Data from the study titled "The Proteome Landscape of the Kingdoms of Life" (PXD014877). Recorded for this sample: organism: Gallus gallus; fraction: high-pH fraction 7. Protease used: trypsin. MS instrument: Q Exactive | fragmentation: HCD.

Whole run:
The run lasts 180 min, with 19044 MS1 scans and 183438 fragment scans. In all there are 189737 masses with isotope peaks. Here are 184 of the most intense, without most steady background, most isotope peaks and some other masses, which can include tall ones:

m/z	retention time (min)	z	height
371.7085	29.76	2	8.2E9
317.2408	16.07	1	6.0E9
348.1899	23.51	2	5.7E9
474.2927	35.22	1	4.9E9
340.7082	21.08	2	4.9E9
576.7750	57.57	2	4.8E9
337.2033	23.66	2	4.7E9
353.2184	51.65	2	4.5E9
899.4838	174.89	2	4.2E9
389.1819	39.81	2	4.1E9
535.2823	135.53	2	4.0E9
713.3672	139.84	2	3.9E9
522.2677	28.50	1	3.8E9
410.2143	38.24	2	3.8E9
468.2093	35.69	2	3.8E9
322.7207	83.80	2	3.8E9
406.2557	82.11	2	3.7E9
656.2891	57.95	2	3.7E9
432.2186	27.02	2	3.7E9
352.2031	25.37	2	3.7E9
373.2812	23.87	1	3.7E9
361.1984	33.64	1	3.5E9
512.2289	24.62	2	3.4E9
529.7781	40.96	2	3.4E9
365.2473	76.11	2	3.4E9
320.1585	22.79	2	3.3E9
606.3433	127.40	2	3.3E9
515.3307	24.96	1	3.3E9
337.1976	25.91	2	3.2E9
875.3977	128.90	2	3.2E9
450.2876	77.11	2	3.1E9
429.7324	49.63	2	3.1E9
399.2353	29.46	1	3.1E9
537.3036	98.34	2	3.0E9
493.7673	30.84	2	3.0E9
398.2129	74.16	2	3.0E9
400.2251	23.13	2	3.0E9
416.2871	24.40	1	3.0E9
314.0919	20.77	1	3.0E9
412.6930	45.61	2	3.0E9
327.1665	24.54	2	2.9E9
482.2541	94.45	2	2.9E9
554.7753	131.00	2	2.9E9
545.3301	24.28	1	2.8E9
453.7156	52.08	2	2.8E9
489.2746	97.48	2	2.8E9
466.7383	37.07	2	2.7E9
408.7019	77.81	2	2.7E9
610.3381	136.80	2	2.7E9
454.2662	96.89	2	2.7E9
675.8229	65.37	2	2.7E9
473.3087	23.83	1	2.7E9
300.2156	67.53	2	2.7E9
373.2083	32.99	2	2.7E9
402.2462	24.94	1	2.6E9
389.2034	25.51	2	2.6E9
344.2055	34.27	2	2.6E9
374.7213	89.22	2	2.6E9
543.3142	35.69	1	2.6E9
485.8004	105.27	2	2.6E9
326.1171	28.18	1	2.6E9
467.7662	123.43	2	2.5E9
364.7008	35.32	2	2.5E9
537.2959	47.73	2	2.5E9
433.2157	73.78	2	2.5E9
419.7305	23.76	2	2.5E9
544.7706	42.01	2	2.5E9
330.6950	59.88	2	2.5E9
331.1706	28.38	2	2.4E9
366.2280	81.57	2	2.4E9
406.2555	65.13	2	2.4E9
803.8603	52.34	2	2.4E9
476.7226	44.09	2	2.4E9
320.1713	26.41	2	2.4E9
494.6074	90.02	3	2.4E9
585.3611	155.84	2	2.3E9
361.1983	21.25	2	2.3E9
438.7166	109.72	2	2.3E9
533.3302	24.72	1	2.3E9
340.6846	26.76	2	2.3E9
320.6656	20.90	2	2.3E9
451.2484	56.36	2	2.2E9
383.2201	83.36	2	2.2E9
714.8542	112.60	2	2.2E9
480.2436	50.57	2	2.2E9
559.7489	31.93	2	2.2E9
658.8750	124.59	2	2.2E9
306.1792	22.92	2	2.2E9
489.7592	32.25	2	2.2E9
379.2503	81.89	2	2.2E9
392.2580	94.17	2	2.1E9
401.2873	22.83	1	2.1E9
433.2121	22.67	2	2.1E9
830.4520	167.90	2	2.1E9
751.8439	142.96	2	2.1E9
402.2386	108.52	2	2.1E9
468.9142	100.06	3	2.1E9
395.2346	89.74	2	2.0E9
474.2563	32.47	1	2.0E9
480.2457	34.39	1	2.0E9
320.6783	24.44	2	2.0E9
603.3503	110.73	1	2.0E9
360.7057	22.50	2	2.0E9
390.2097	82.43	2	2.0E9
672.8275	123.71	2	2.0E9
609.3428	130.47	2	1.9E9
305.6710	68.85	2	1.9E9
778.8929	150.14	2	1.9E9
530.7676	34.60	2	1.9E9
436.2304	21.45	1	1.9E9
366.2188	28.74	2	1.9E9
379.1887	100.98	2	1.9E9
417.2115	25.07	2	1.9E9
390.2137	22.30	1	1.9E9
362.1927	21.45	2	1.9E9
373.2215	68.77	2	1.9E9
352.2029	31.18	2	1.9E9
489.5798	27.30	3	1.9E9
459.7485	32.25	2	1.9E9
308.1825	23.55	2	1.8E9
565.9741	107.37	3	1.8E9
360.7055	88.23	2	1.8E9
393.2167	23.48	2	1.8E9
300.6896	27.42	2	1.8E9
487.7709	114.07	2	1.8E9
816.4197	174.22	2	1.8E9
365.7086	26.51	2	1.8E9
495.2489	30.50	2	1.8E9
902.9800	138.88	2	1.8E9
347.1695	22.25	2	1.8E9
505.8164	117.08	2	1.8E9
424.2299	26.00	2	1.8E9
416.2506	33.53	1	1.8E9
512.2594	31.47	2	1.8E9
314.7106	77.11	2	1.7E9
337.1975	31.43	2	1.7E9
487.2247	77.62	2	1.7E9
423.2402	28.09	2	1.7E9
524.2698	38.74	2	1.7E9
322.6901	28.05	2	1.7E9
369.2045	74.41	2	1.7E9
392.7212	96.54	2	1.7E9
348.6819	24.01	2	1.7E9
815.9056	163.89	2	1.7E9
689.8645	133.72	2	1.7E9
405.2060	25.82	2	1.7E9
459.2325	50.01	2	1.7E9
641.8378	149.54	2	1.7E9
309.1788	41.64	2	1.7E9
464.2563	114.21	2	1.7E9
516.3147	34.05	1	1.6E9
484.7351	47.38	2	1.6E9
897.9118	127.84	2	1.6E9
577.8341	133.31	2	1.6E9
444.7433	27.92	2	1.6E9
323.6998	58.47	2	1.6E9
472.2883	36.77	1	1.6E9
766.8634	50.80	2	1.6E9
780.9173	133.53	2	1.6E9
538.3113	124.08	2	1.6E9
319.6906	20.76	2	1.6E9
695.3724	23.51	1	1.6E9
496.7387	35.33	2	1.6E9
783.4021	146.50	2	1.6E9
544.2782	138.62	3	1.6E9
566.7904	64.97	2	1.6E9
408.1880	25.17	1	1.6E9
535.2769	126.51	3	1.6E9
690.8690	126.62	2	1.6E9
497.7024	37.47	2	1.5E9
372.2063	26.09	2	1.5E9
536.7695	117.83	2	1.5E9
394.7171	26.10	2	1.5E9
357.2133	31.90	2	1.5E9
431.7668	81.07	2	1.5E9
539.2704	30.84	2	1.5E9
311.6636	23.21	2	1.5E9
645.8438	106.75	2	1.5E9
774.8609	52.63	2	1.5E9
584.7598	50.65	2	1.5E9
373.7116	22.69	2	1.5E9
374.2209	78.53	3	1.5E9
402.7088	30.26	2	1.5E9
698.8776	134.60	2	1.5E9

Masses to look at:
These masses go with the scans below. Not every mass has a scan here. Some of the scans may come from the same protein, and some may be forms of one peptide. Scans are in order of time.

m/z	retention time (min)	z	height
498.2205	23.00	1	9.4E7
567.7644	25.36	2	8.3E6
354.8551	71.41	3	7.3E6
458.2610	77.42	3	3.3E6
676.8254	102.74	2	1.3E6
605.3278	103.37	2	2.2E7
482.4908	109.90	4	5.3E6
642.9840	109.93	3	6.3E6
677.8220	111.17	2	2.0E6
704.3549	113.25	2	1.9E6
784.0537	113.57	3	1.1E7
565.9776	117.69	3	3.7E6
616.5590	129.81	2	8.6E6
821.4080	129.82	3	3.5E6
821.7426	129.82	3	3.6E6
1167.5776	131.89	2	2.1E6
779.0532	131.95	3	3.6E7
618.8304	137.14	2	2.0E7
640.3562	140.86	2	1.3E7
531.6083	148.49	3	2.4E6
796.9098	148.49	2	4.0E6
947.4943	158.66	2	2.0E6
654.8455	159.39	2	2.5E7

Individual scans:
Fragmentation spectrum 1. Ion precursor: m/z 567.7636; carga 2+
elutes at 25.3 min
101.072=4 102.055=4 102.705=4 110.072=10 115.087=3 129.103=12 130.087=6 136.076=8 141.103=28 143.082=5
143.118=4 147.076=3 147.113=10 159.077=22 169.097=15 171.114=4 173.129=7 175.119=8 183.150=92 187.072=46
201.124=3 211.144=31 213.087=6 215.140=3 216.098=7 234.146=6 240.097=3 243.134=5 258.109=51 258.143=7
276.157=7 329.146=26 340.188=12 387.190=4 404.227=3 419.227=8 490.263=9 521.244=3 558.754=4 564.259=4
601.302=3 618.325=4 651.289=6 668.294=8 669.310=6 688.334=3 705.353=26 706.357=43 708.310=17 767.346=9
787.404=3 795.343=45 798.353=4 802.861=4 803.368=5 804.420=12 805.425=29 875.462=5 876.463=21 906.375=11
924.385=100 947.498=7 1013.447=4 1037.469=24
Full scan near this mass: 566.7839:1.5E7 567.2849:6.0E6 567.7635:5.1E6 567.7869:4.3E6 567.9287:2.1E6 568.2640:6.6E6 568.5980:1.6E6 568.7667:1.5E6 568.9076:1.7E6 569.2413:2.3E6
Annotation: 175.119 y1+ | 404.227 y4+ | 564.259 y5+ | 651.289 y6+ | 708.310 y7+ | 795.343 y8+ | 924.385 y9+ | 1037.469 y10+ | 211.144 b2+ | 340.188 b3+ | 906.375 y9-H2O+ | 183.150 a2+ | 387.190 int IESG | 102.055 imm(E)
Possible identities:
1. PIESGSC(+57.02)ASAR [99%]
Probably co-isolated: DAAAVSQAGQSK [z=2] - 147.113 y1+ | 187.072 b2+ | 234.146 y2+ | 258.109 b3+ | 329.146 b4+ | 419.227 y4+ | 490.263 y5+ | 618.325 y6+ | 705.353 y7+ | 804.420 y8+ | 875.462 y9+

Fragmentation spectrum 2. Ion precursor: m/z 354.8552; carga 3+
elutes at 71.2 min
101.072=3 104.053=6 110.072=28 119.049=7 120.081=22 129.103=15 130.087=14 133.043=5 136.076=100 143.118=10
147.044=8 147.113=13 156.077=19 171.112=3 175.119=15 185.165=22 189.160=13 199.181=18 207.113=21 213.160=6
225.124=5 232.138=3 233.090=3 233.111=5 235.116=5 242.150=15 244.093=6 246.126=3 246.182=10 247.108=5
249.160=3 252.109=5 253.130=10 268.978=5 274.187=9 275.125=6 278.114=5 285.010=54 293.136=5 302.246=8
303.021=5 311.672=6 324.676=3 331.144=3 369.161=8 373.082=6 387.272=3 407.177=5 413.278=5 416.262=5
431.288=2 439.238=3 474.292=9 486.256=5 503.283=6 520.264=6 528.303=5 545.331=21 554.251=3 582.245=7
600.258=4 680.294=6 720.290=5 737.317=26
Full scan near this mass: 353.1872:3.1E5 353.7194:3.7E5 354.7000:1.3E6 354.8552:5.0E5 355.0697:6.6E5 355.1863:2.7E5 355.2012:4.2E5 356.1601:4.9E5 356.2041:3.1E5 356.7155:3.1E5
Annotation: 156.077 y1+ | 293.136 y2+ | 407.177 y3+ | 520.264 y4+ | 680.294 y5+ | 737.317 y6+ | 369.161 y6++ | 213.160 b2+ | 275.125 y2-H2O+ | 720.290 y6-NH3+ | 185.165 a2+ | 331.144 int IGC(+57.02) | 110.072 imm(H) | 133.043 imm(C(cam))
Possible identities:
1. VLIGC(+57.02)LNHH [99%]

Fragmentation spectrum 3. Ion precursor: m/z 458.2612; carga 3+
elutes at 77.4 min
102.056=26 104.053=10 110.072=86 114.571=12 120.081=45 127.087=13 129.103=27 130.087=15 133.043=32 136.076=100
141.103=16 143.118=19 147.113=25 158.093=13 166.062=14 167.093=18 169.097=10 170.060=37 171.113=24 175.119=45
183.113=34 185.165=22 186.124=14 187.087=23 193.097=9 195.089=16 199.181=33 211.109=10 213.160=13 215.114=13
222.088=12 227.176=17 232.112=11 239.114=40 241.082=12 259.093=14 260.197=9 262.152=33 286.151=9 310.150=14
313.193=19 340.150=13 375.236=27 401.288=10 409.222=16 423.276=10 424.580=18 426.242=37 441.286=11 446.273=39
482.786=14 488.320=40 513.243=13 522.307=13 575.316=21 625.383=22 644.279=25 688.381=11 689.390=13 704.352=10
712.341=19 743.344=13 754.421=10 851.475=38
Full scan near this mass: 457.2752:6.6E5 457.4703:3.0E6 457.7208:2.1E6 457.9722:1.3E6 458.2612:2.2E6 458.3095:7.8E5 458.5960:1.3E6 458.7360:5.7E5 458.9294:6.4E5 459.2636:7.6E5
Annotation: 175.119 y1+ | 401.288 y3+ | 488.320 y4+ | 625.383 y5+ | 313.193 y5++ | 754.421 y6+ | 851.475 y7+ | 426.242 y7++ | 482.786 y8++ | 424.580 y11+++ | 239.114 b2+ | 310.150 b3+ | 409.222 b4+ | 522.307 b5+ | 158.093 y1-NH3+ | 102.056 imm(E) | 110.072 imm(H)
Possible identities:
1. THAVLPEHSLLR [99%]

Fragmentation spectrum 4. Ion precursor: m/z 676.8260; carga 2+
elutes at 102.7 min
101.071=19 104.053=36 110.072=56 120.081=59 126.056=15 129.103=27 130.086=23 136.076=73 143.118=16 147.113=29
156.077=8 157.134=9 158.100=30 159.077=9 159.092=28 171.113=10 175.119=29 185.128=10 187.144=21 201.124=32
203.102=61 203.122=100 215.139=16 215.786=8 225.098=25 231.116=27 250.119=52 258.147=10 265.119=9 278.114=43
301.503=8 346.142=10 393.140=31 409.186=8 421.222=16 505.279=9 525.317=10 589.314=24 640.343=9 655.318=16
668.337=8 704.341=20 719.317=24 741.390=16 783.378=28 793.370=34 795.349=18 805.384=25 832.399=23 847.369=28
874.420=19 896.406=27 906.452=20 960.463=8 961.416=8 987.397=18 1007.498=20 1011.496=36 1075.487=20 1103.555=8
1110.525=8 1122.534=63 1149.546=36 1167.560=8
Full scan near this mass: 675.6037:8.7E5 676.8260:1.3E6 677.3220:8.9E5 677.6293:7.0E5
Annotation: 147.113 y1+ | 505.279 y4+ | 793.370 y6+ | 906.452 y7+ | 1007.498 y8+ | 1122.534 y9+ | 231.116 b2+ | 346.142 b3+ | 129.103 y1-H2O+ | 130.086 y1-NH3+ | 258.147 y2-NH3+ | 203.122 a2+ | 101.071 imm(Q) | 104.053 imm(M)
Possible identities:
1. MVDTLC(+57.02)QMVQK [90%]

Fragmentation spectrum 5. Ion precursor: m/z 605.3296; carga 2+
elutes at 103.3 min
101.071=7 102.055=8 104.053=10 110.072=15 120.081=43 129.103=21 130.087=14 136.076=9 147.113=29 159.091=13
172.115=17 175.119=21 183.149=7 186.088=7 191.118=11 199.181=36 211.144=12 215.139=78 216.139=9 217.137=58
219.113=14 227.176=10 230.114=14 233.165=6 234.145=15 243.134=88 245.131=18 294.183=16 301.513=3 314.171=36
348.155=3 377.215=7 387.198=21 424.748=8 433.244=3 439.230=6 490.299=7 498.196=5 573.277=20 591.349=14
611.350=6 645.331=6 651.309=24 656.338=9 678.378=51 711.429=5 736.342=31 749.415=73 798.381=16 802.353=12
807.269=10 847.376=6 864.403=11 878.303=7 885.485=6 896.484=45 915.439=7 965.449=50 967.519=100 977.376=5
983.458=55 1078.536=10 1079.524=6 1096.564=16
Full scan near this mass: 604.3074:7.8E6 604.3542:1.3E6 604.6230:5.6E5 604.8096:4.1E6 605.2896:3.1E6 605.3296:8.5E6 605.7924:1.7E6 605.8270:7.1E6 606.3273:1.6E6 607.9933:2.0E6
Annotation: 175.119 y1+ | 377.215 y3+ | 490.299 y4+ | 591.349 y5+ | 678.378 y6+ | 749.415 y7+ | 896.484 y8+ | 967.519 y9+ | 1096.564 y10+ | 243.134 b2+ | 314.171 b3+ | 215.139 a2+ | 191.118 int AF-CO | 219.113 int AF | 348.155 int EAF | 102.055 imm(E) | 120.081 imm(F)
Possible identities:
1. LEAFASTLTTR [99%]
Probably co-isolated: MITQYWPDR [z=2] - 245.131 b2+ | 387.198 y3+ | 573.277 y4+ | 736.342 y5+ | 864.403 y6+ | 965.449 y7+ | 1078.536 y8+

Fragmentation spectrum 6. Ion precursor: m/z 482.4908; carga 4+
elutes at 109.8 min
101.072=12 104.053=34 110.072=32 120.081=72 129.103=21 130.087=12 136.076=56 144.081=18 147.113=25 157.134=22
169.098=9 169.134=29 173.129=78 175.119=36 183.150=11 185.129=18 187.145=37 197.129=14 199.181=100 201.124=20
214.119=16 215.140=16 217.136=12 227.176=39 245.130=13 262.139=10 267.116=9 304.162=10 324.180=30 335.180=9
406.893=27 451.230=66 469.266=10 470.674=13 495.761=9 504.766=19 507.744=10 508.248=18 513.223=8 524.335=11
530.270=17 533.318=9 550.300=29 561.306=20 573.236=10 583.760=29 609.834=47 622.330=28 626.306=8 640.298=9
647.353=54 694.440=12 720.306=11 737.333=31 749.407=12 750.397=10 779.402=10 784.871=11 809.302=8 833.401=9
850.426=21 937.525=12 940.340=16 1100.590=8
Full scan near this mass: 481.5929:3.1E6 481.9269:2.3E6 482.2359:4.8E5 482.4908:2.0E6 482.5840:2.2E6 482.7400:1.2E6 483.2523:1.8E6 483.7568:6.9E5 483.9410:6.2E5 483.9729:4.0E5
Annotation: 175.119 y1+ | 304.162 y2+ | 451.230 y3+ | 550.300 y4+ | 647.353 y5+ | 324.180 y5++ | 784.871 y13++ | 227.176 b2+ | 583.760 b10++ | 640.298 b11++ | 199.181 a2+ | 104.053 imm(M) | 110.072 imm(H) | 120.081 imm(F)
Possible identities:
1. LLMGC(+57.02)THHSEIPVFER via the M+1 peak [99%]

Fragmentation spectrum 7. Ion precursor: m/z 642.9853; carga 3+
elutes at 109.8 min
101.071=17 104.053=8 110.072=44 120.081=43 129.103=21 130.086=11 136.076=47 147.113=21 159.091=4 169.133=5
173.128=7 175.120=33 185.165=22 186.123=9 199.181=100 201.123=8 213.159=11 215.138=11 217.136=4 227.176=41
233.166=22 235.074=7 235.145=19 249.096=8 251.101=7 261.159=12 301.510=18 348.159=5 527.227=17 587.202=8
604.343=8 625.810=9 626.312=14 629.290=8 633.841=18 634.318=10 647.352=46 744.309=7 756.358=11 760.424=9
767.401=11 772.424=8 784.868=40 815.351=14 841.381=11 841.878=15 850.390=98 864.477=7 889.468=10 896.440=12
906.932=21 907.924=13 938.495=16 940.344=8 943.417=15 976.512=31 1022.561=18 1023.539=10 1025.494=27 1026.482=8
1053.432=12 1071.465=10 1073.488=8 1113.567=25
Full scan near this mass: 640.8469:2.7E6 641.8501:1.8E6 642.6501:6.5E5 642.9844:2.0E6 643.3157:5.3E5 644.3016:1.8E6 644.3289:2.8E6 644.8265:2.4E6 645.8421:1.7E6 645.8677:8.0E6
Annotation: 175.120 y1+ | 647.352 y5+ | 976.512 y8+ | 1113.567 y9+ | 756.358 y12++ | 784.868 y13++ | 850.390 y14++ | 906.932 y15++ | 227.176 b2+ | 841.381 y14-H2O++ | 841.878 y14-NH3++ | 199.181 a2+ | 104.053 imm(M) | 110.072 imm(H) | 120.081 imm(F)
Possible identities:
1. LLMGC(+57.02)THHSEIPVFER via the M+1 peak [99%]

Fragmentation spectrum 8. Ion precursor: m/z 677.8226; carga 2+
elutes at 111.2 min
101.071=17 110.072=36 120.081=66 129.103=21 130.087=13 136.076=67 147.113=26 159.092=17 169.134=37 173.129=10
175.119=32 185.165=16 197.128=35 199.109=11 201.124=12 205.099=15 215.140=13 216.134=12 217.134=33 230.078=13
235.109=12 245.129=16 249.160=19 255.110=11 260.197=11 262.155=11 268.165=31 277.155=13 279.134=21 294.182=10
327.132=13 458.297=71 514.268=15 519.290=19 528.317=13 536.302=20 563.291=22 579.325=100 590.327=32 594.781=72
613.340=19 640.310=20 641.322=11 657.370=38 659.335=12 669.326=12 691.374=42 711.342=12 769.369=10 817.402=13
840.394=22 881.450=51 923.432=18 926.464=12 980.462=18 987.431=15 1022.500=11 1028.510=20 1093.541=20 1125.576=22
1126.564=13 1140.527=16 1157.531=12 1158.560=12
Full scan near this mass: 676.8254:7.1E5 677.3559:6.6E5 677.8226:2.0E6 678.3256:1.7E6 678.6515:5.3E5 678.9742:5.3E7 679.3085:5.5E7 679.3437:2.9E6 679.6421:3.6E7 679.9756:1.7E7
Annotation: 175.119 y1+ | 262.155 y2+ | 519.290 y5+ | 590.327 y6+ | 691.374 y7+ | 881.450 y8+ | 1028.510 y9+ | 1125.576 y10+ | 563.291 y10++ | 230.078 b2+ | 327.132 b3+ | 245.129 y2-NH3+ | 120.081 imm(F) | 159.092 imm(W)
Possible identities:
1. NDPFW(+3.99)TAGSLSR [90%]

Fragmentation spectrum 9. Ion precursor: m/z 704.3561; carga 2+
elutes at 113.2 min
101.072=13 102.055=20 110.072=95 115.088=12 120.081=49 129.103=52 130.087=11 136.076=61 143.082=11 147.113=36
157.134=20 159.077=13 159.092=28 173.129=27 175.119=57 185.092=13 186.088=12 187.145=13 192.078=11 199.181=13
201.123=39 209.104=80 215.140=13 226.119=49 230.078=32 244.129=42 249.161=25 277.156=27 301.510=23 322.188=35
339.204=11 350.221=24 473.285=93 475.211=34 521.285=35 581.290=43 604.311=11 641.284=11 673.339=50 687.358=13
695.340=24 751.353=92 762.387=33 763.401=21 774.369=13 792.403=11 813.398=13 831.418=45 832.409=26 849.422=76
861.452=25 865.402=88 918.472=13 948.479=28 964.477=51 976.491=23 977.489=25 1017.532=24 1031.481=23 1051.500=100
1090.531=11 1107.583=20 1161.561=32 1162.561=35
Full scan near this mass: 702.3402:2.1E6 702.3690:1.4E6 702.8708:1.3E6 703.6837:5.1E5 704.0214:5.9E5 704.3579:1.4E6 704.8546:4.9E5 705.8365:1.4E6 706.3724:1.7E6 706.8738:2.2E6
Annotation: 175.119 y1+ | 322.188 y2+ | 751.353 y6+ | 865.402 y7+ | 964.477 y8+ | 1051.500 y9+ | 143.082 b2+ | 244.129 b3+ | 226.119 b3-H2O+ | 339.204 b4-H2O+ | 115.088 a2+ | 120.081 imm(F)
Possible identities:
1. AATLSVNPC(+57.02)TAFR [99%]

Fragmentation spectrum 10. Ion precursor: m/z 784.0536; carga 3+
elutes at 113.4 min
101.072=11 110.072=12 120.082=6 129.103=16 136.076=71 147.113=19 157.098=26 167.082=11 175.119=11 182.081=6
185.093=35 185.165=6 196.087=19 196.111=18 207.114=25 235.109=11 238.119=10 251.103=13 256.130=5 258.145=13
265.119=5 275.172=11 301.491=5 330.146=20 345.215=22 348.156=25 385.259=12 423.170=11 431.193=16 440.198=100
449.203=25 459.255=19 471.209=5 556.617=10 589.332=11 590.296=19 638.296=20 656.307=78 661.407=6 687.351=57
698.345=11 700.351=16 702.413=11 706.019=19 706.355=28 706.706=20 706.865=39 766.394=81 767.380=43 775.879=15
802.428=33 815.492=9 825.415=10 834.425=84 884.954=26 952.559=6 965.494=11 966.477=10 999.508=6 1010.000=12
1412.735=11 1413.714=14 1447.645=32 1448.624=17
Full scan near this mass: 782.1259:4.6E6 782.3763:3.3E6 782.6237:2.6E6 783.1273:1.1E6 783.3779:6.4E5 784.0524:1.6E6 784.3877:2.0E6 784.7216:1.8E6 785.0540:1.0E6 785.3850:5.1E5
Annotation: 147.113 y1+ | 275.172 y2+ | 589.332 y5+ | 702.413 y6+ | 815.492 y7+ | 952.559 y8+ | 1412.735 y12+ | 706.865 y12++ | 834.425 y15++ | 884.954 y16++ | 966.477 y17++ | 1010.000 y18++ | 706.019 y19+++ | 235.109 b2+ | 129.103 y1-H2O+ | 258.145 y2-NH3+ | 698.345 y12-NH3++ | 802.428 y15-CH4SO++ | 825.415 y15-H2O++ | 207.114 a2+ | 238.119 int APS-H2O | 256.130 int APS | 330.146 int PSY-H2O | 348.156 int PSY | 449.203 int PSYT | 101.072 imm(Q) | 110.072 imm(H) | 136.076 imm(Y) | 706.355 y19+++ M+1
Possible identities:
1. YAPSYTPSAPM(+15.99)DTHLLSNIQK [99%]

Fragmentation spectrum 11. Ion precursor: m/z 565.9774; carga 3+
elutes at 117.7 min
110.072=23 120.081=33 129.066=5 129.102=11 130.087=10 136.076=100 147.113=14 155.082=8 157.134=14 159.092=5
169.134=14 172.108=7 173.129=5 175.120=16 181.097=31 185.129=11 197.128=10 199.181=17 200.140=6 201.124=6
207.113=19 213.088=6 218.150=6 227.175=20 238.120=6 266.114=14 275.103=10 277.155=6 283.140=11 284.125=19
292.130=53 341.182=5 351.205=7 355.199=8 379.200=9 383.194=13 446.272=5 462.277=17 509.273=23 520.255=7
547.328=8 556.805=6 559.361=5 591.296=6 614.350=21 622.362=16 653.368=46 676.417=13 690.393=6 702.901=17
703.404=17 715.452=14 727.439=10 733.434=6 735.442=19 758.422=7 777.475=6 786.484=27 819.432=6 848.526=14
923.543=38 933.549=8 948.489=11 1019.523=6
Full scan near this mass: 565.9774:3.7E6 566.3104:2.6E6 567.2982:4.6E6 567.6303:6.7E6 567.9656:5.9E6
Annotation: 175.120 y1+ | 715.452 y6+ | 786.484 y7+ | 923.543 y8+ | 462.277 y8++ | 547.328 y10++ | 653.368 y12++ | 702.901 y13++ | 292.130 b2+ | 591.296 b11++ | 758.422 y14-NH3++ | 275.103 b2-NH3+ | 169.134 int VP-CO | 173.129 int TV-CO | 197.128 int VP | 201.124 int TV | 213.088 int PD | 284.125 int PDA | 383.194 int VPDA | 520.255 int PDAVH | 110.072 imm(H) | 136.076 imm(Y) | 703.404 y13++ M+1
Possible identities:
1. YQVPDAVHATVQVIR [99%]
Probably co-isolated: LAEEMLSLAR [z=2] - 185.129 b2+ | 446.272 y4+ | 690.393 y6+ | 948.489 y8+ | 1019.523 y9+

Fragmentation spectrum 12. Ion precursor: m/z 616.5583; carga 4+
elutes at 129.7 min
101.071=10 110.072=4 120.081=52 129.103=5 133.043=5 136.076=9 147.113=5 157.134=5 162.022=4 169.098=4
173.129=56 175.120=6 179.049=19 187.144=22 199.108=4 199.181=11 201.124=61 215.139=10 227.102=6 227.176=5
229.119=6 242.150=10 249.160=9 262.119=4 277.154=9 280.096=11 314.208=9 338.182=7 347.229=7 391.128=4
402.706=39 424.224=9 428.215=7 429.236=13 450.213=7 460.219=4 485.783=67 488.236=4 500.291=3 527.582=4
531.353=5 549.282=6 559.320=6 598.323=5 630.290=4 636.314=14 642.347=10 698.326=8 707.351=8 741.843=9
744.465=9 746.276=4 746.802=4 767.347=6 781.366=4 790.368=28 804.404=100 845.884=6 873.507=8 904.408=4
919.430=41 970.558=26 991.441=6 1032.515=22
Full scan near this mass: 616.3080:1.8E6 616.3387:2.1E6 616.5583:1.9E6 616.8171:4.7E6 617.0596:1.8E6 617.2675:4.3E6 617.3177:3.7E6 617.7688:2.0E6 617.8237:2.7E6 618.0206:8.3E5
Annotation: 175.120 y1+ | 338.182 y2+ | 630.290 y4+ | 767.347 y5+ | 904.408 y6+ | 991.441 y7+ | 698.326 y11++ | 741.843 y12++ | 790.368 y13++ | 215.139 b2+ | 642.347 b6+ | 781.366 y13-H2O++ | 845.884 y14-NH3++ | 187.144 a2+ | 428.215 int LQAD | 101.071 imm(Q) | 110.072 imm(H) | 120.081 imm(F) | 136.076 imm(Y)
Possible identities:
1. TILQADIQPSSGFLSHHYEYR via the M+1 peak [99%]

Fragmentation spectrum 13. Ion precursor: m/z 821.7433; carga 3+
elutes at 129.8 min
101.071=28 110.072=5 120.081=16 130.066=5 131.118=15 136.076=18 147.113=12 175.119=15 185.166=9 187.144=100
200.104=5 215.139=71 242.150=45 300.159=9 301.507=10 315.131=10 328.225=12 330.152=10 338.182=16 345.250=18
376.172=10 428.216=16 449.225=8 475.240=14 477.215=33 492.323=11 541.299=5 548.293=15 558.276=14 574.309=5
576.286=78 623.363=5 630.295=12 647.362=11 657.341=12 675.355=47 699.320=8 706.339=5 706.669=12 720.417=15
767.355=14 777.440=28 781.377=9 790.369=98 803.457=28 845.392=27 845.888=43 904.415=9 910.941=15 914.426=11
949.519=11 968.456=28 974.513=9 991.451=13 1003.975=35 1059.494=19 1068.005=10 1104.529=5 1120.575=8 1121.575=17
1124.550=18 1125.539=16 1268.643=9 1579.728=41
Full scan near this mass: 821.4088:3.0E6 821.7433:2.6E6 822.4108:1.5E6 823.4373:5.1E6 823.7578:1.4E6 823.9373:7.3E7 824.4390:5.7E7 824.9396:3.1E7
Annotation: 175.119 y1+ | 338.182 y2+ | 630.295 y4+ | 767.355 y5+ | 904.415 y6+ | 991.451 y7+ | 1104.529 y8+ | 1579.728 y13+ | 790.369 y13++ | 910.941 y15++ | 968.456 y16++ | 1003.975 y17++ | 1068.005 y18++ | 1124.550 y19++ | 215.139 b2+ | 328.225 b3+ | 781.377 y13-H2O++ | 845.392 y14-H2O++ | 845.888 y14-NH3++ | 1059.494 y18-NH3++ | 187.144 a2+ | 200.104 int QA | 242.150 int LQ | 300.159 int ADI | 315.131 int QAD | 428.216 int LQAD | 475.240 int LSHH | 101.071 imm(Q) | 110.072 imm(H) | 120.081 imm(F) | 136.076 imm(Y)
Possible identities:
1. TILQADIQPSSGFLSHHYEYR via the M+1 peak [99%]

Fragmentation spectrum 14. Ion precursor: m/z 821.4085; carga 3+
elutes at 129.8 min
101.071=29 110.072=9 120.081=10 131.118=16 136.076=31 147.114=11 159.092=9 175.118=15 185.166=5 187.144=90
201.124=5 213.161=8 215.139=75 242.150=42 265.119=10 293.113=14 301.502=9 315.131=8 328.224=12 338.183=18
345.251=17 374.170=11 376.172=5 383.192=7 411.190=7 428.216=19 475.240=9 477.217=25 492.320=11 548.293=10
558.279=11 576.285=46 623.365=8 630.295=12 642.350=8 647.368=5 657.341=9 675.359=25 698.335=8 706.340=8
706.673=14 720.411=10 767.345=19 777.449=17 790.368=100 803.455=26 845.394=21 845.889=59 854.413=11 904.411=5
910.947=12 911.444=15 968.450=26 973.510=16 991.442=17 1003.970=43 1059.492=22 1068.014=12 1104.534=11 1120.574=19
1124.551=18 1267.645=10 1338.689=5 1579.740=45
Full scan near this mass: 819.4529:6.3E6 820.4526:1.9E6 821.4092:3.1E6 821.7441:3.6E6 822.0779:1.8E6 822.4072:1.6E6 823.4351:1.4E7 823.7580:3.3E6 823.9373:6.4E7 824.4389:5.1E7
Annotation: 175.118 y1+ | 338.183 y2+ | 630.295 y4+ | 767.345 y5+ | 904.411 y6+ | 991.442 y7+ | 1104.534 y8+ | 698.335 y11++ | 1579.740 y13+ | 790.368 y13++ | 854.413 y14++ | 910.947 y15++ | 968.450 y16++ | 1003.970 y17++ | 1068.014 y18++ | 1124.551 y19++ | 215.139 b2+ | 328.224 b3+ | 642.350 b6+ | 845.394 y14-H2O++ | 845.889 y14-NH3++ | 1059.492 y18-NH3++ | 187.144 a2+ | 201.124 int LS | 242.150 int LQ | 265.119 int YE-CO | 293.113 int YE | 315.131 int QAD | 428.216 int LQAD | 475.240 int LSHH | 101.071 imm(Q) | 110.072 imm(H) | 120.081 imm(F) | 136.076 imm(Y) | 911.444 y15++ M+1
Possible identities:
1. TILQADIQPSSGFLSHHYEYR [99%]
Probably co-isolated: SSQAFFSQLQDQVR [z=2] - 374.170 b4+ | 973.510 y8+ | 1120.574 y9+ | 1267.645 y10+ | 1338.689 y11+

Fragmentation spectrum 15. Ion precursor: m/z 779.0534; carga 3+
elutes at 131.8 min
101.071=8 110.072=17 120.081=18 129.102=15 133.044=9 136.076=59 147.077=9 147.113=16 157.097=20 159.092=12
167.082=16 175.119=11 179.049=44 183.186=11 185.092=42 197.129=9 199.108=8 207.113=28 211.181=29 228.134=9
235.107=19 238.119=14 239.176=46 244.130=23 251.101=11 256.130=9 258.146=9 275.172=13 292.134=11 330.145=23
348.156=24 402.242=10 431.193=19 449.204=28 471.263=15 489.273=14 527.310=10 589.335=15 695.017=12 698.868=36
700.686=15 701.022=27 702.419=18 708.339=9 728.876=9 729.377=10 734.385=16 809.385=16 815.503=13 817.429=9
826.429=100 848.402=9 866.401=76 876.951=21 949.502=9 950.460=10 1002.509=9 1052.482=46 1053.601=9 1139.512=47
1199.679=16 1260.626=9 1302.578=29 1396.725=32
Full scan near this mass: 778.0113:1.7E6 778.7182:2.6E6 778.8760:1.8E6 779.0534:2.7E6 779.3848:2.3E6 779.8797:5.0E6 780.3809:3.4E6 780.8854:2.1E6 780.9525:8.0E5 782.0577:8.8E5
Annotation: 147.113 y1+ | 275.172 y2+ | 589.335 y5+ | 702.419 y6+ | 815.503 y7+ | 1053.601 y9+ | 527.310 y9++ | 1396.725 y12+ | 698.868 y12++ | 734.385 y13++ | 826.429 y15++ | 876.951 y16++ | 700.686 y19+++ | 235.107 b2+ | 129.102 y1-H2O+ | 258.146 y2-NH3+ | 817.429 y15-H2O++ | 207.113 a2+ | 238.119 int APS-H2O | 256.130 int APS | 330.145 int PSY-H2O | 348.156 int PSY | 449.204 int PSYT | 101.071 imm(Q) | 110.072 imm(H) | 136.076 imm(Y) | 701.022 y19+++ M+1
Possible identities:
1. YAPSYTPSAPMDTHLLSNIQK via the M+1 peak [99%]

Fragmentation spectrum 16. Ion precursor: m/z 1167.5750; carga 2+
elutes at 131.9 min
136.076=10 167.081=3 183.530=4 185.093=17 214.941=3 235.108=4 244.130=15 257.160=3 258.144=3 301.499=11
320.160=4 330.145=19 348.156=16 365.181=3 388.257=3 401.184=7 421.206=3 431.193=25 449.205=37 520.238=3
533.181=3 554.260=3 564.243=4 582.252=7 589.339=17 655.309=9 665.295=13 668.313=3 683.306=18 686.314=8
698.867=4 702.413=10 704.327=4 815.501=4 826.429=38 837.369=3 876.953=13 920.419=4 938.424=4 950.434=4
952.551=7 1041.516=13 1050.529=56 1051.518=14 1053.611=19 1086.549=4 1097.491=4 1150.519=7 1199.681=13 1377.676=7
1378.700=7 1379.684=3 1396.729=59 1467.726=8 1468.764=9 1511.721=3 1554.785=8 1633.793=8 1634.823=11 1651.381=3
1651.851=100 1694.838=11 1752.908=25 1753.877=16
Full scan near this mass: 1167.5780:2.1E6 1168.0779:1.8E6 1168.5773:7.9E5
Against scan 10, the neutral mass is about 16.00 Da lighter. Recurring here: scan 10's b2+, y5+, y6+, y7+ and y8+. Moved by the same mass, divided by the ion's charge: that scan's y12+ to 1396.729, y12++ to 698.867, y15++ to 826.429, y16++ to 876.953.
Annotation: 388.257 y3+ | 589.339 y5+ | 702.413 y6+ | 815.501 y7+ | 952.551 y8+ | 1053.611 y9+ | 1396.729 y12+ | 698.867 y12++ | 1554.785 y14+ | 1651.851 y15+ | 826.429 y15++ | 1752.908 y16+ | 876.953 y16++ | 1050.529 y19++ | 235.108 b2+ | 582.252 b5+ | 683.306 b6+ | 938.424 b9+ | 257.160 y2-H2O+ | 258.144 y2-NH3+ | 1378.700 y12-H2O+ | 1379.684 y12-NH3+ | 1634.823 y15-NH3+ | 1041.516 y19-H2O++ | 401.184 b4-H2O+ | 564.243 b5-H2O+ | 665.295 b6-H2O+ | 920.419 b9-H2O+ | 554.260 a5+ | 655.309 a6+ | 167.081 int PS-H2O | 185.093 int PS | 330.145 int PSY-H2O | 348.156 int PSY | 449.205 int PSYT | 136.076 imm(Y)
Possible identities:
1. YAPSYTPSAPMDTHLLSNIQK [99%]

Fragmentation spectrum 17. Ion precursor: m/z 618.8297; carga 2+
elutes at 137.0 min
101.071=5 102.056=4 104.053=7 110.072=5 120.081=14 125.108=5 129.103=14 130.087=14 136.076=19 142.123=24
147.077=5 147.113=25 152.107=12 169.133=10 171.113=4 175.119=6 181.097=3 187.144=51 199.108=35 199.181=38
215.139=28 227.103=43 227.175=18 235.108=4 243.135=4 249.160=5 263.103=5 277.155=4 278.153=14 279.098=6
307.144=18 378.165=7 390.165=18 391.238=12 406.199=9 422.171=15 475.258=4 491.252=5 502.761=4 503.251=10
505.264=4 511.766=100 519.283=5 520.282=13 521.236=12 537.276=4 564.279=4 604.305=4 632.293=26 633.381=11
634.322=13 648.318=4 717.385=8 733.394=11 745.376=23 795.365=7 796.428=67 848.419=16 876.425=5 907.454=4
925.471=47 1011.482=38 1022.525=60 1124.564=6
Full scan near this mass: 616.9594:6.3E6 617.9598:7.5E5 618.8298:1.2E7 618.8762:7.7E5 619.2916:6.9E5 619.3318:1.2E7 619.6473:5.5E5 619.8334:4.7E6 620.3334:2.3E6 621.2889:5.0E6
Annotation: 147.113 y1+ | 278.153 y2+ | 391.238 y3+ | 520.282 y4+ | 796.428 y6+ | 925.471 y7+ | 1022.525 y8+ | 511.766 y8++ | 215.139 b2+ | 604.305 b5+ | 717.385 b6+ | 129.103 y1-H2O+ | 130.087 y1-NH3+ | 503.251 y4-NH3+ | 907.454 y7-H2O+ | 502.761 y8-H2O++ | 187.144 a2+ | 171.113 int TP-CO | 181.097 int TP-H2O | 199.108 int TP | 227.103 int PE | 243.135 int LE | 249.160 int YL-CO | 277.155 int YL | 390.165 int PEY | 406.199 int EYL | 519.283 int YLEL | 632.293 int PEYLE | 745.376 int PEYLEL | 102.056 imm(E) | 104.053 imm(M) | 136.076 imm(Y)
Possible identities:
1. LTPEYLELMK [99%]
Probably co-isolated: LLYDVLVDC(+57.02)K [z=2] - 227.175 b2+ | 307.144 y2+ | 422.171 y3+ | 505.264 b4+ | 634.322 y5+ | 733.394 y6+ | 848.419 y7+ | 1011.482 y8+ | 1124.564 y9+

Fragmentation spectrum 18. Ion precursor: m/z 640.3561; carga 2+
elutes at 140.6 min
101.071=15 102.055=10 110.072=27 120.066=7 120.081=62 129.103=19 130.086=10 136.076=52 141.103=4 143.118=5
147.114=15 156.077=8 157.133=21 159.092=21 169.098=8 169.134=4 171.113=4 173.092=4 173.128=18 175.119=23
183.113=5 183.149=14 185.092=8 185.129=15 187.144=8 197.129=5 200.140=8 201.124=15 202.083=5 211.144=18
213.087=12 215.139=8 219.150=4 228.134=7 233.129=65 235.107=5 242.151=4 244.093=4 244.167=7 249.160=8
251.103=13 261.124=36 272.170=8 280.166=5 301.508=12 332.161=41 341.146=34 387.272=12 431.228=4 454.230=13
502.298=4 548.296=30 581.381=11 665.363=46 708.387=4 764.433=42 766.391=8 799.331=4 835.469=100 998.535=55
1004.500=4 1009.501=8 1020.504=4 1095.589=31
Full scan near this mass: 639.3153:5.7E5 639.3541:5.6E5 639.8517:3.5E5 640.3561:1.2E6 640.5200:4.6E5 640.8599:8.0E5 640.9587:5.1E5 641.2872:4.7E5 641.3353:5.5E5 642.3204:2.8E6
Annotation: 175.119 y1+ | 387.272 y3+ | 502.298 y4+ | 665.363 y5+ | 764.433 y6+ | 835.469 y7+ | 998.535 y8+ | 1095.589 y9+ | 548.296 y9++ | 185.129 b2+ | 157.133 a2+ | 332.161 int APY | 431.228 int PYAV | 136.076 imm(Y)
Possible identities:
1. LAPYAVYDIVR [99%]

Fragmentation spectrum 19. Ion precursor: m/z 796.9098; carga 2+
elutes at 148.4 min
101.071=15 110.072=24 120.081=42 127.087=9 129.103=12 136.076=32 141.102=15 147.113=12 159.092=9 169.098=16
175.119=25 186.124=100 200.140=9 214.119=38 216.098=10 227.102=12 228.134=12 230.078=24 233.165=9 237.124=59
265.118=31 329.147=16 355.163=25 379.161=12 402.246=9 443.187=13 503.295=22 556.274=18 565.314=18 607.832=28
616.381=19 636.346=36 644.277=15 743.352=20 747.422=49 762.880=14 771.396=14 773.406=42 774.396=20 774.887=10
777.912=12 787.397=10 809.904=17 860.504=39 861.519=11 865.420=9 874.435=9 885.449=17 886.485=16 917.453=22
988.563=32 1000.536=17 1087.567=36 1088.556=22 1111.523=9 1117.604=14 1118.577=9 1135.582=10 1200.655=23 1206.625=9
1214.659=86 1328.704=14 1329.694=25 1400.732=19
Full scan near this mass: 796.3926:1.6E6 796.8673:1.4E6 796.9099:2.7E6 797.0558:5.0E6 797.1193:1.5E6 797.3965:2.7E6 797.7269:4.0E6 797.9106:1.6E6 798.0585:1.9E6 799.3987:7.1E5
Annotation: 175.119 y1+ | 503.295 y5+ | 616.381 y6+ | 747.422 y7+ | 860.504 y8+ | 988.563 y9+ | 1117.604 y10+ | 1214.659 y11+ | 607.832 y11++ | 1328.704 y12+ | 265.118 b2+ | 379.161 b3+ | 237.124 a2+ | 355.163 int PEQ | 101.071 imm(Q) | 136.076 imm(Y)
Possible identities:
1. TYNPEQIMLSAAVR [99%]
Probably co-isolated: NVDNLSQAM(+15.99)AELSNLHAYNLR [z=3] - 214.119 b2+ | 329.147 b3+ | 402.246 y3+ | 443.187 b4+ | 556.274 b5+ | 565.314 y4+ | 636.346 y5+ | 773.406 y6+ | 886.485 y7+ | 1000.536 y8+ | 1087.567 y9+ | 1200.655 y10+ | 1329.694 y11+ | 1400.732 y12+

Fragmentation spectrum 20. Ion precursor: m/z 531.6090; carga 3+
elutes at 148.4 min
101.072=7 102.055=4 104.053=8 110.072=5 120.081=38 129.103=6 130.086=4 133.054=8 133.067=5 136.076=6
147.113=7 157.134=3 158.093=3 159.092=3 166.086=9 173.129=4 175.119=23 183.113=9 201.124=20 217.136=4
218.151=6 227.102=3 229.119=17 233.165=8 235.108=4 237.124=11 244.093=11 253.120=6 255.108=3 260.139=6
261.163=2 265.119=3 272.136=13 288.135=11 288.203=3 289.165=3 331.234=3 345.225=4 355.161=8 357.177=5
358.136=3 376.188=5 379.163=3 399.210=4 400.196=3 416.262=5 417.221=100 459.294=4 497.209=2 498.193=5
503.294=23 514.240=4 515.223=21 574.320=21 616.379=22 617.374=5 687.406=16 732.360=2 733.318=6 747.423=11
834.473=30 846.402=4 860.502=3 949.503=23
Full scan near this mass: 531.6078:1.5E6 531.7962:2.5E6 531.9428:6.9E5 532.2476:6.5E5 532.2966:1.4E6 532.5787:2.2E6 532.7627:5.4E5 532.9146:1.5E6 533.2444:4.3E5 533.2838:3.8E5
Same neutral mass as scan 19, in a different charge state and at about the same time. Recurring here: that scan's b2+, b3+, y1+, y5+, y6+, y7+ and y8+.
Annotation: 175.119 y1+ | 345.225 y3+ | 416.262 y4+ | 503.294 y5+ | 616.379 y6+ | 747.423 y7+ | 860.502 y8+ | 265.119 b2+ | 379.163 b3+ | 733.318 b6+ | 846.402 b7+ | 158.093 y1-NH3+ | 237.124 a2+ | 355.161 int PEQ | 101.072 imm(Q) | 102.055 imm(E) | 104.053 imm(M) | 136.076 imm(Y)
Possible identities:
1. TYNPEQIMLSAAVR [99%]
Probably co-isolated: LDFLDQLAK [z=2] - 147.113 y1+ | 218.151 y2+ | 229.119 b2+ | 331.234 y3+ | 376.188 b3+ | 459.294 y4+ | 574.320 y5+ | 687.406 y6+ | 732.360 b6+ | 834.473 y7+ | 949.503 y8+

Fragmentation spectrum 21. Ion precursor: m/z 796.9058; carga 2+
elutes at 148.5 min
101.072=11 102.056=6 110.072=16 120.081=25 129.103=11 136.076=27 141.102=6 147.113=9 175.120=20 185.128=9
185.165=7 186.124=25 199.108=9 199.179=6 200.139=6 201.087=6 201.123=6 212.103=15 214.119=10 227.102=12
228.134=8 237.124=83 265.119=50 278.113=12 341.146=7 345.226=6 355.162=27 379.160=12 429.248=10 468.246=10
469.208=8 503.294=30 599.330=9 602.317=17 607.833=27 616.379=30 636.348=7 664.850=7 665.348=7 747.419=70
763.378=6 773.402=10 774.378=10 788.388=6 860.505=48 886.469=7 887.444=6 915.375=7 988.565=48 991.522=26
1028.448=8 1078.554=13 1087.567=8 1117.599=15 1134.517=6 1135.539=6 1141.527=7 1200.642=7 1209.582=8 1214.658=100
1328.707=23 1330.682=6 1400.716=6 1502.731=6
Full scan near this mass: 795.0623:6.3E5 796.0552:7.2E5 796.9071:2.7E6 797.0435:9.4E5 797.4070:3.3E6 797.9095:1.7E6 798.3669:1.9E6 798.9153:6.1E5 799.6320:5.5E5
The same precursor as scan 19 and at about the same time. The peaks in common include scan 19's y6+, y7+, y8+, y9+, y10+, y11+, y11++ and y12+.
Annotation: 175.120 y1+ | 345.226 y3+ | 503.294 y5+ | 616.379 y6+ | 747.419 y7+ | 860.505 y8+ | 988.565 y9+ | 1117.599 y10+ | 1214.658 y11+ | 607.833 y11++ | 1328.707 y12+ | 664.850 y12++ | 265.119 b2+ | 379.160 b3+ | 237.124 a2+ | 199.108 int PE-CO | 201.123 int LS | 212.103 int NP | 227.102 int PE | 278.113 int YN | 341.146 int NPE | 355.162 int PEQ | 468.246 int PEQI | 469.208 int NPEQ | 101.072 imm(Q) | 102.056 imm(E) | 136.076 imm(Y) | 665.348 y12++ M+1
Possible identities:
1. TYNPEQIMLSAAVR [99%]

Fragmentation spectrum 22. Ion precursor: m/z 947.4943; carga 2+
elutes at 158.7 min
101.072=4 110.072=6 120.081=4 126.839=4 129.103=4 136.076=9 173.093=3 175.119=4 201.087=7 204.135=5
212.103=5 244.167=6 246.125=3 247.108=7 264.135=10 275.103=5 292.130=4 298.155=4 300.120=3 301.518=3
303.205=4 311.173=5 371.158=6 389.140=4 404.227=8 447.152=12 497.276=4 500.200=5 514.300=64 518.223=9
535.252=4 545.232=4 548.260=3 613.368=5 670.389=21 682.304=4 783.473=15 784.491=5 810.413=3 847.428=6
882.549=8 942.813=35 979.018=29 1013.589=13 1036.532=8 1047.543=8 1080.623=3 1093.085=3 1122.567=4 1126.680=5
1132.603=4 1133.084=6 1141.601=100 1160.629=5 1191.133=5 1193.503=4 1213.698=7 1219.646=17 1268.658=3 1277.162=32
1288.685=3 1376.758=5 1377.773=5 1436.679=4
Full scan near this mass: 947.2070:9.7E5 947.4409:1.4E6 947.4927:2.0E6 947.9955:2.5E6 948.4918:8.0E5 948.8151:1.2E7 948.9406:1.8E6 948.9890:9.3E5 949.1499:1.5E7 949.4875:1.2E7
Annotation: 204.135 y2+ | 303.205 y3+ | 514.300 y5+ | 613.368 y6+ | 670.389 y7+ | 783.473 y8+ | 882.549 y9+ | 1013.589 y10+ | 1213.698 y12+ | 1376.758 y13+ | 201.087 b2+ | 129.103 y1-H2O+ | 497.276 y5-NH3+ | 371.158 b4-H2O+ | 500.200 b5-H2O+ | 173.093 a2+ | 311.173 int VPN | 136.076 imm(Y) | 1377.773 y13+ M+1
Possible identities:
1. AESTEYSIMVIGVPNVGK [90%]

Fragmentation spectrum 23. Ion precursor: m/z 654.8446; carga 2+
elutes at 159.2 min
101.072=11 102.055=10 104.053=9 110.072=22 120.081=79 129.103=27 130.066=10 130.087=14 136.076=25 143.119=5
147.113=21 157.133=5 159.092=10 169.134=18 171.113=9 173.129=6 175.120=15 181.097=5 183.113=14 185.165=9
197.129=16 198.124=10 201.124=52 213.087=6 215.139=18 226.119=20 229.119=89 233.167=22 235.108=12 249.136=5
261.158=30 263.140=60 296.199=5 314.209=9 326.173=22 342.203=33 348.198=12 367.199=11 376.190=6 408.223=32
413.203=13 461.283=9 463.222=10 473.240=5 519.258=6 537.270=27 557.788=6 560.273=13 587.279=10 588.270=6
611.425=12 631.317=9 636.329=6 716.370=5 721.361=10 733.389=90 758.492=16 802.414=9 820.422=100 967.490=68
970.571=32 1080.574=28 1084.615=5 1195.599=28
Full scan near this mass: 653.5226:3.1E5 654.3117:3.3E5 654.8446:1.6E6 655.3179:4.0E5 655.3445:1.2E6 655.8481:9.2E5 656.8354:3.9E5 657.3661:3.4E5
Annotation: 147.113 y1+ | 261.158 y2+ | 408.223 y3+ | 537.270 y4+ | 733.389 y6+ | 367.199 y6++ | 820.422 y7+ | 967.490 y8+ | 1080.574 y9+ | 1195.599 y10+ | 229.119 b2+ | 342.203 b3+ | 129.103 y1-H2O+ | 130.087 y1-NH3+ | 519.258 y4-H2O+ | 802.414 y7-H2O+ | 201.124 a2+ | 314.209 a3+ | 169.134 int PV-CO | 197.129 int PV | 235.108 int FS | 326.173 int PVE | 376.190 int DIF | 413.203 int SPVE | 463.222 int DIFS | 473.240 int PVEF | 102.055 imm(E) | 120.081 imm(F)
Possible identities:
1. IDIFSPVEFNK [99%]

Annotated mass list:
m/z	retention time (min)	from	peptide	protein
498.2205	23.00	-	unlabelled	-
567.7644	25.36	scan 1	PIESGSC(+57.02)ASAR	WDR37
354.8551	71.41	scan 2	VLIGC(+57.02)LNHH	PUSL1
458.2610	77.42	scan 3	THAVLPEHSLLR	MECR
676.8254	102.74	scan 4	MVDTLC(+57.02)QMVQK	MECR
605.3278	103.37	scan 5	LEAFASTLTTR	VPS51
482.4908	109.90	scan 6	LLMGC(+57.02)THHSEIPVFER via the M+1 peak	PUSL1
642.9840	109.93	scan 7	LLMGC(+57.02)THHSEIPVFER via the M+1 peak	PUSL1
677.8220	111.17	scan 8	NDPFW(+3.99)TAGSLSR	GDPD5
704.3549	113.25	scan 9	AATLSVNPC(+57.02)TAFR	MECR
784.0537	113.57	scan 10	YAPSYTPSAPM(+15.99)DTHLLSNIQK	VPS51
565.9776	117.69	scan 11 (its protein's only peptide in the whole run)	YQVPDAVHATVQVIR	PLD1 (rests on one peptide)
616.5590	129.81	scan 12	TILQADIQPSSGFLSHHYEYR via the M+1 peak	PUSL1
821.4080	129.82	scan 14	TILQADIQPSSGFLSHHYEYR	PUSL1
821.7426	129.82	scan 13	TILQADIQPSSGFLSHHYEYR via the M+1 peak	PUSL1
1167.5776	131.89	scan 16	YAPSYTPSAPMDTHLLSNIQK	VPS51
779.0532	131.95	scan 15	YAPSYTPSAPMDTHLLSNIQK via the M+1 peak	VPS51
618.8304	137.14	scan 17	LTPEYLELMK	ERLIN1
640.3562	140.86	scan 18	LAPYAVYDIVR	ERLIN1
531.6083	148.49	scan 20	TYNPEQIMLSAAVR	GDPD5
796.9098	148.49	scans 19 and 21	TYNPEQIMLSAAVR	GDPD5
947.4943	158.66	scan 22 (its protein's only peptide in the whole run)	AESTEYSIMVIGVPNVGK	MTG1 (rests on one peptide)
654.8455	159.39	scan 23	IDIFSPVEFNK	VPS51

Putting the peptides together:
- Scans 2, 6, 7, 12, 13 and 14: 3 peptides of tRNA pseudouridine synthase (PUSL1, A0A8V0Z5L6). These scans cover residues 87-95, 128-143 and 190-210 of its 296 residues.
- Scans 3, 4 and 9: 3 peptides of Enoyl-[acyl-carrier-protein] reductase, mitochondrial (MECR, A0A8V0YNQ7). These scans cover residues 132-143, 153-165 and 319-329 of its 365 residues.
- Scans 5, 10, 15, 16 and 23: 3 peptides of Vacuolar protein sorting-associated protein 51 homolog (VPS51, Q5ZJ25). These scans cover residues 341-351, 665-685 and 691-701 of its 787 residues.
- Scans 8, 19, 20 and 21: 2 peptides of Glycerophosphodiester phosphodiesterase domain-containing protein 5 (GDPD5, Q3KTM2). These scans cover residues 317-328 and 532-545 of its 599 residues.
- Scans 17 and 18: 2 peptides of Erlin-1 (ERLIN1, A0A8V0ZIT1). These scans cover residues 97-107 and 278-287 of its 363 residues.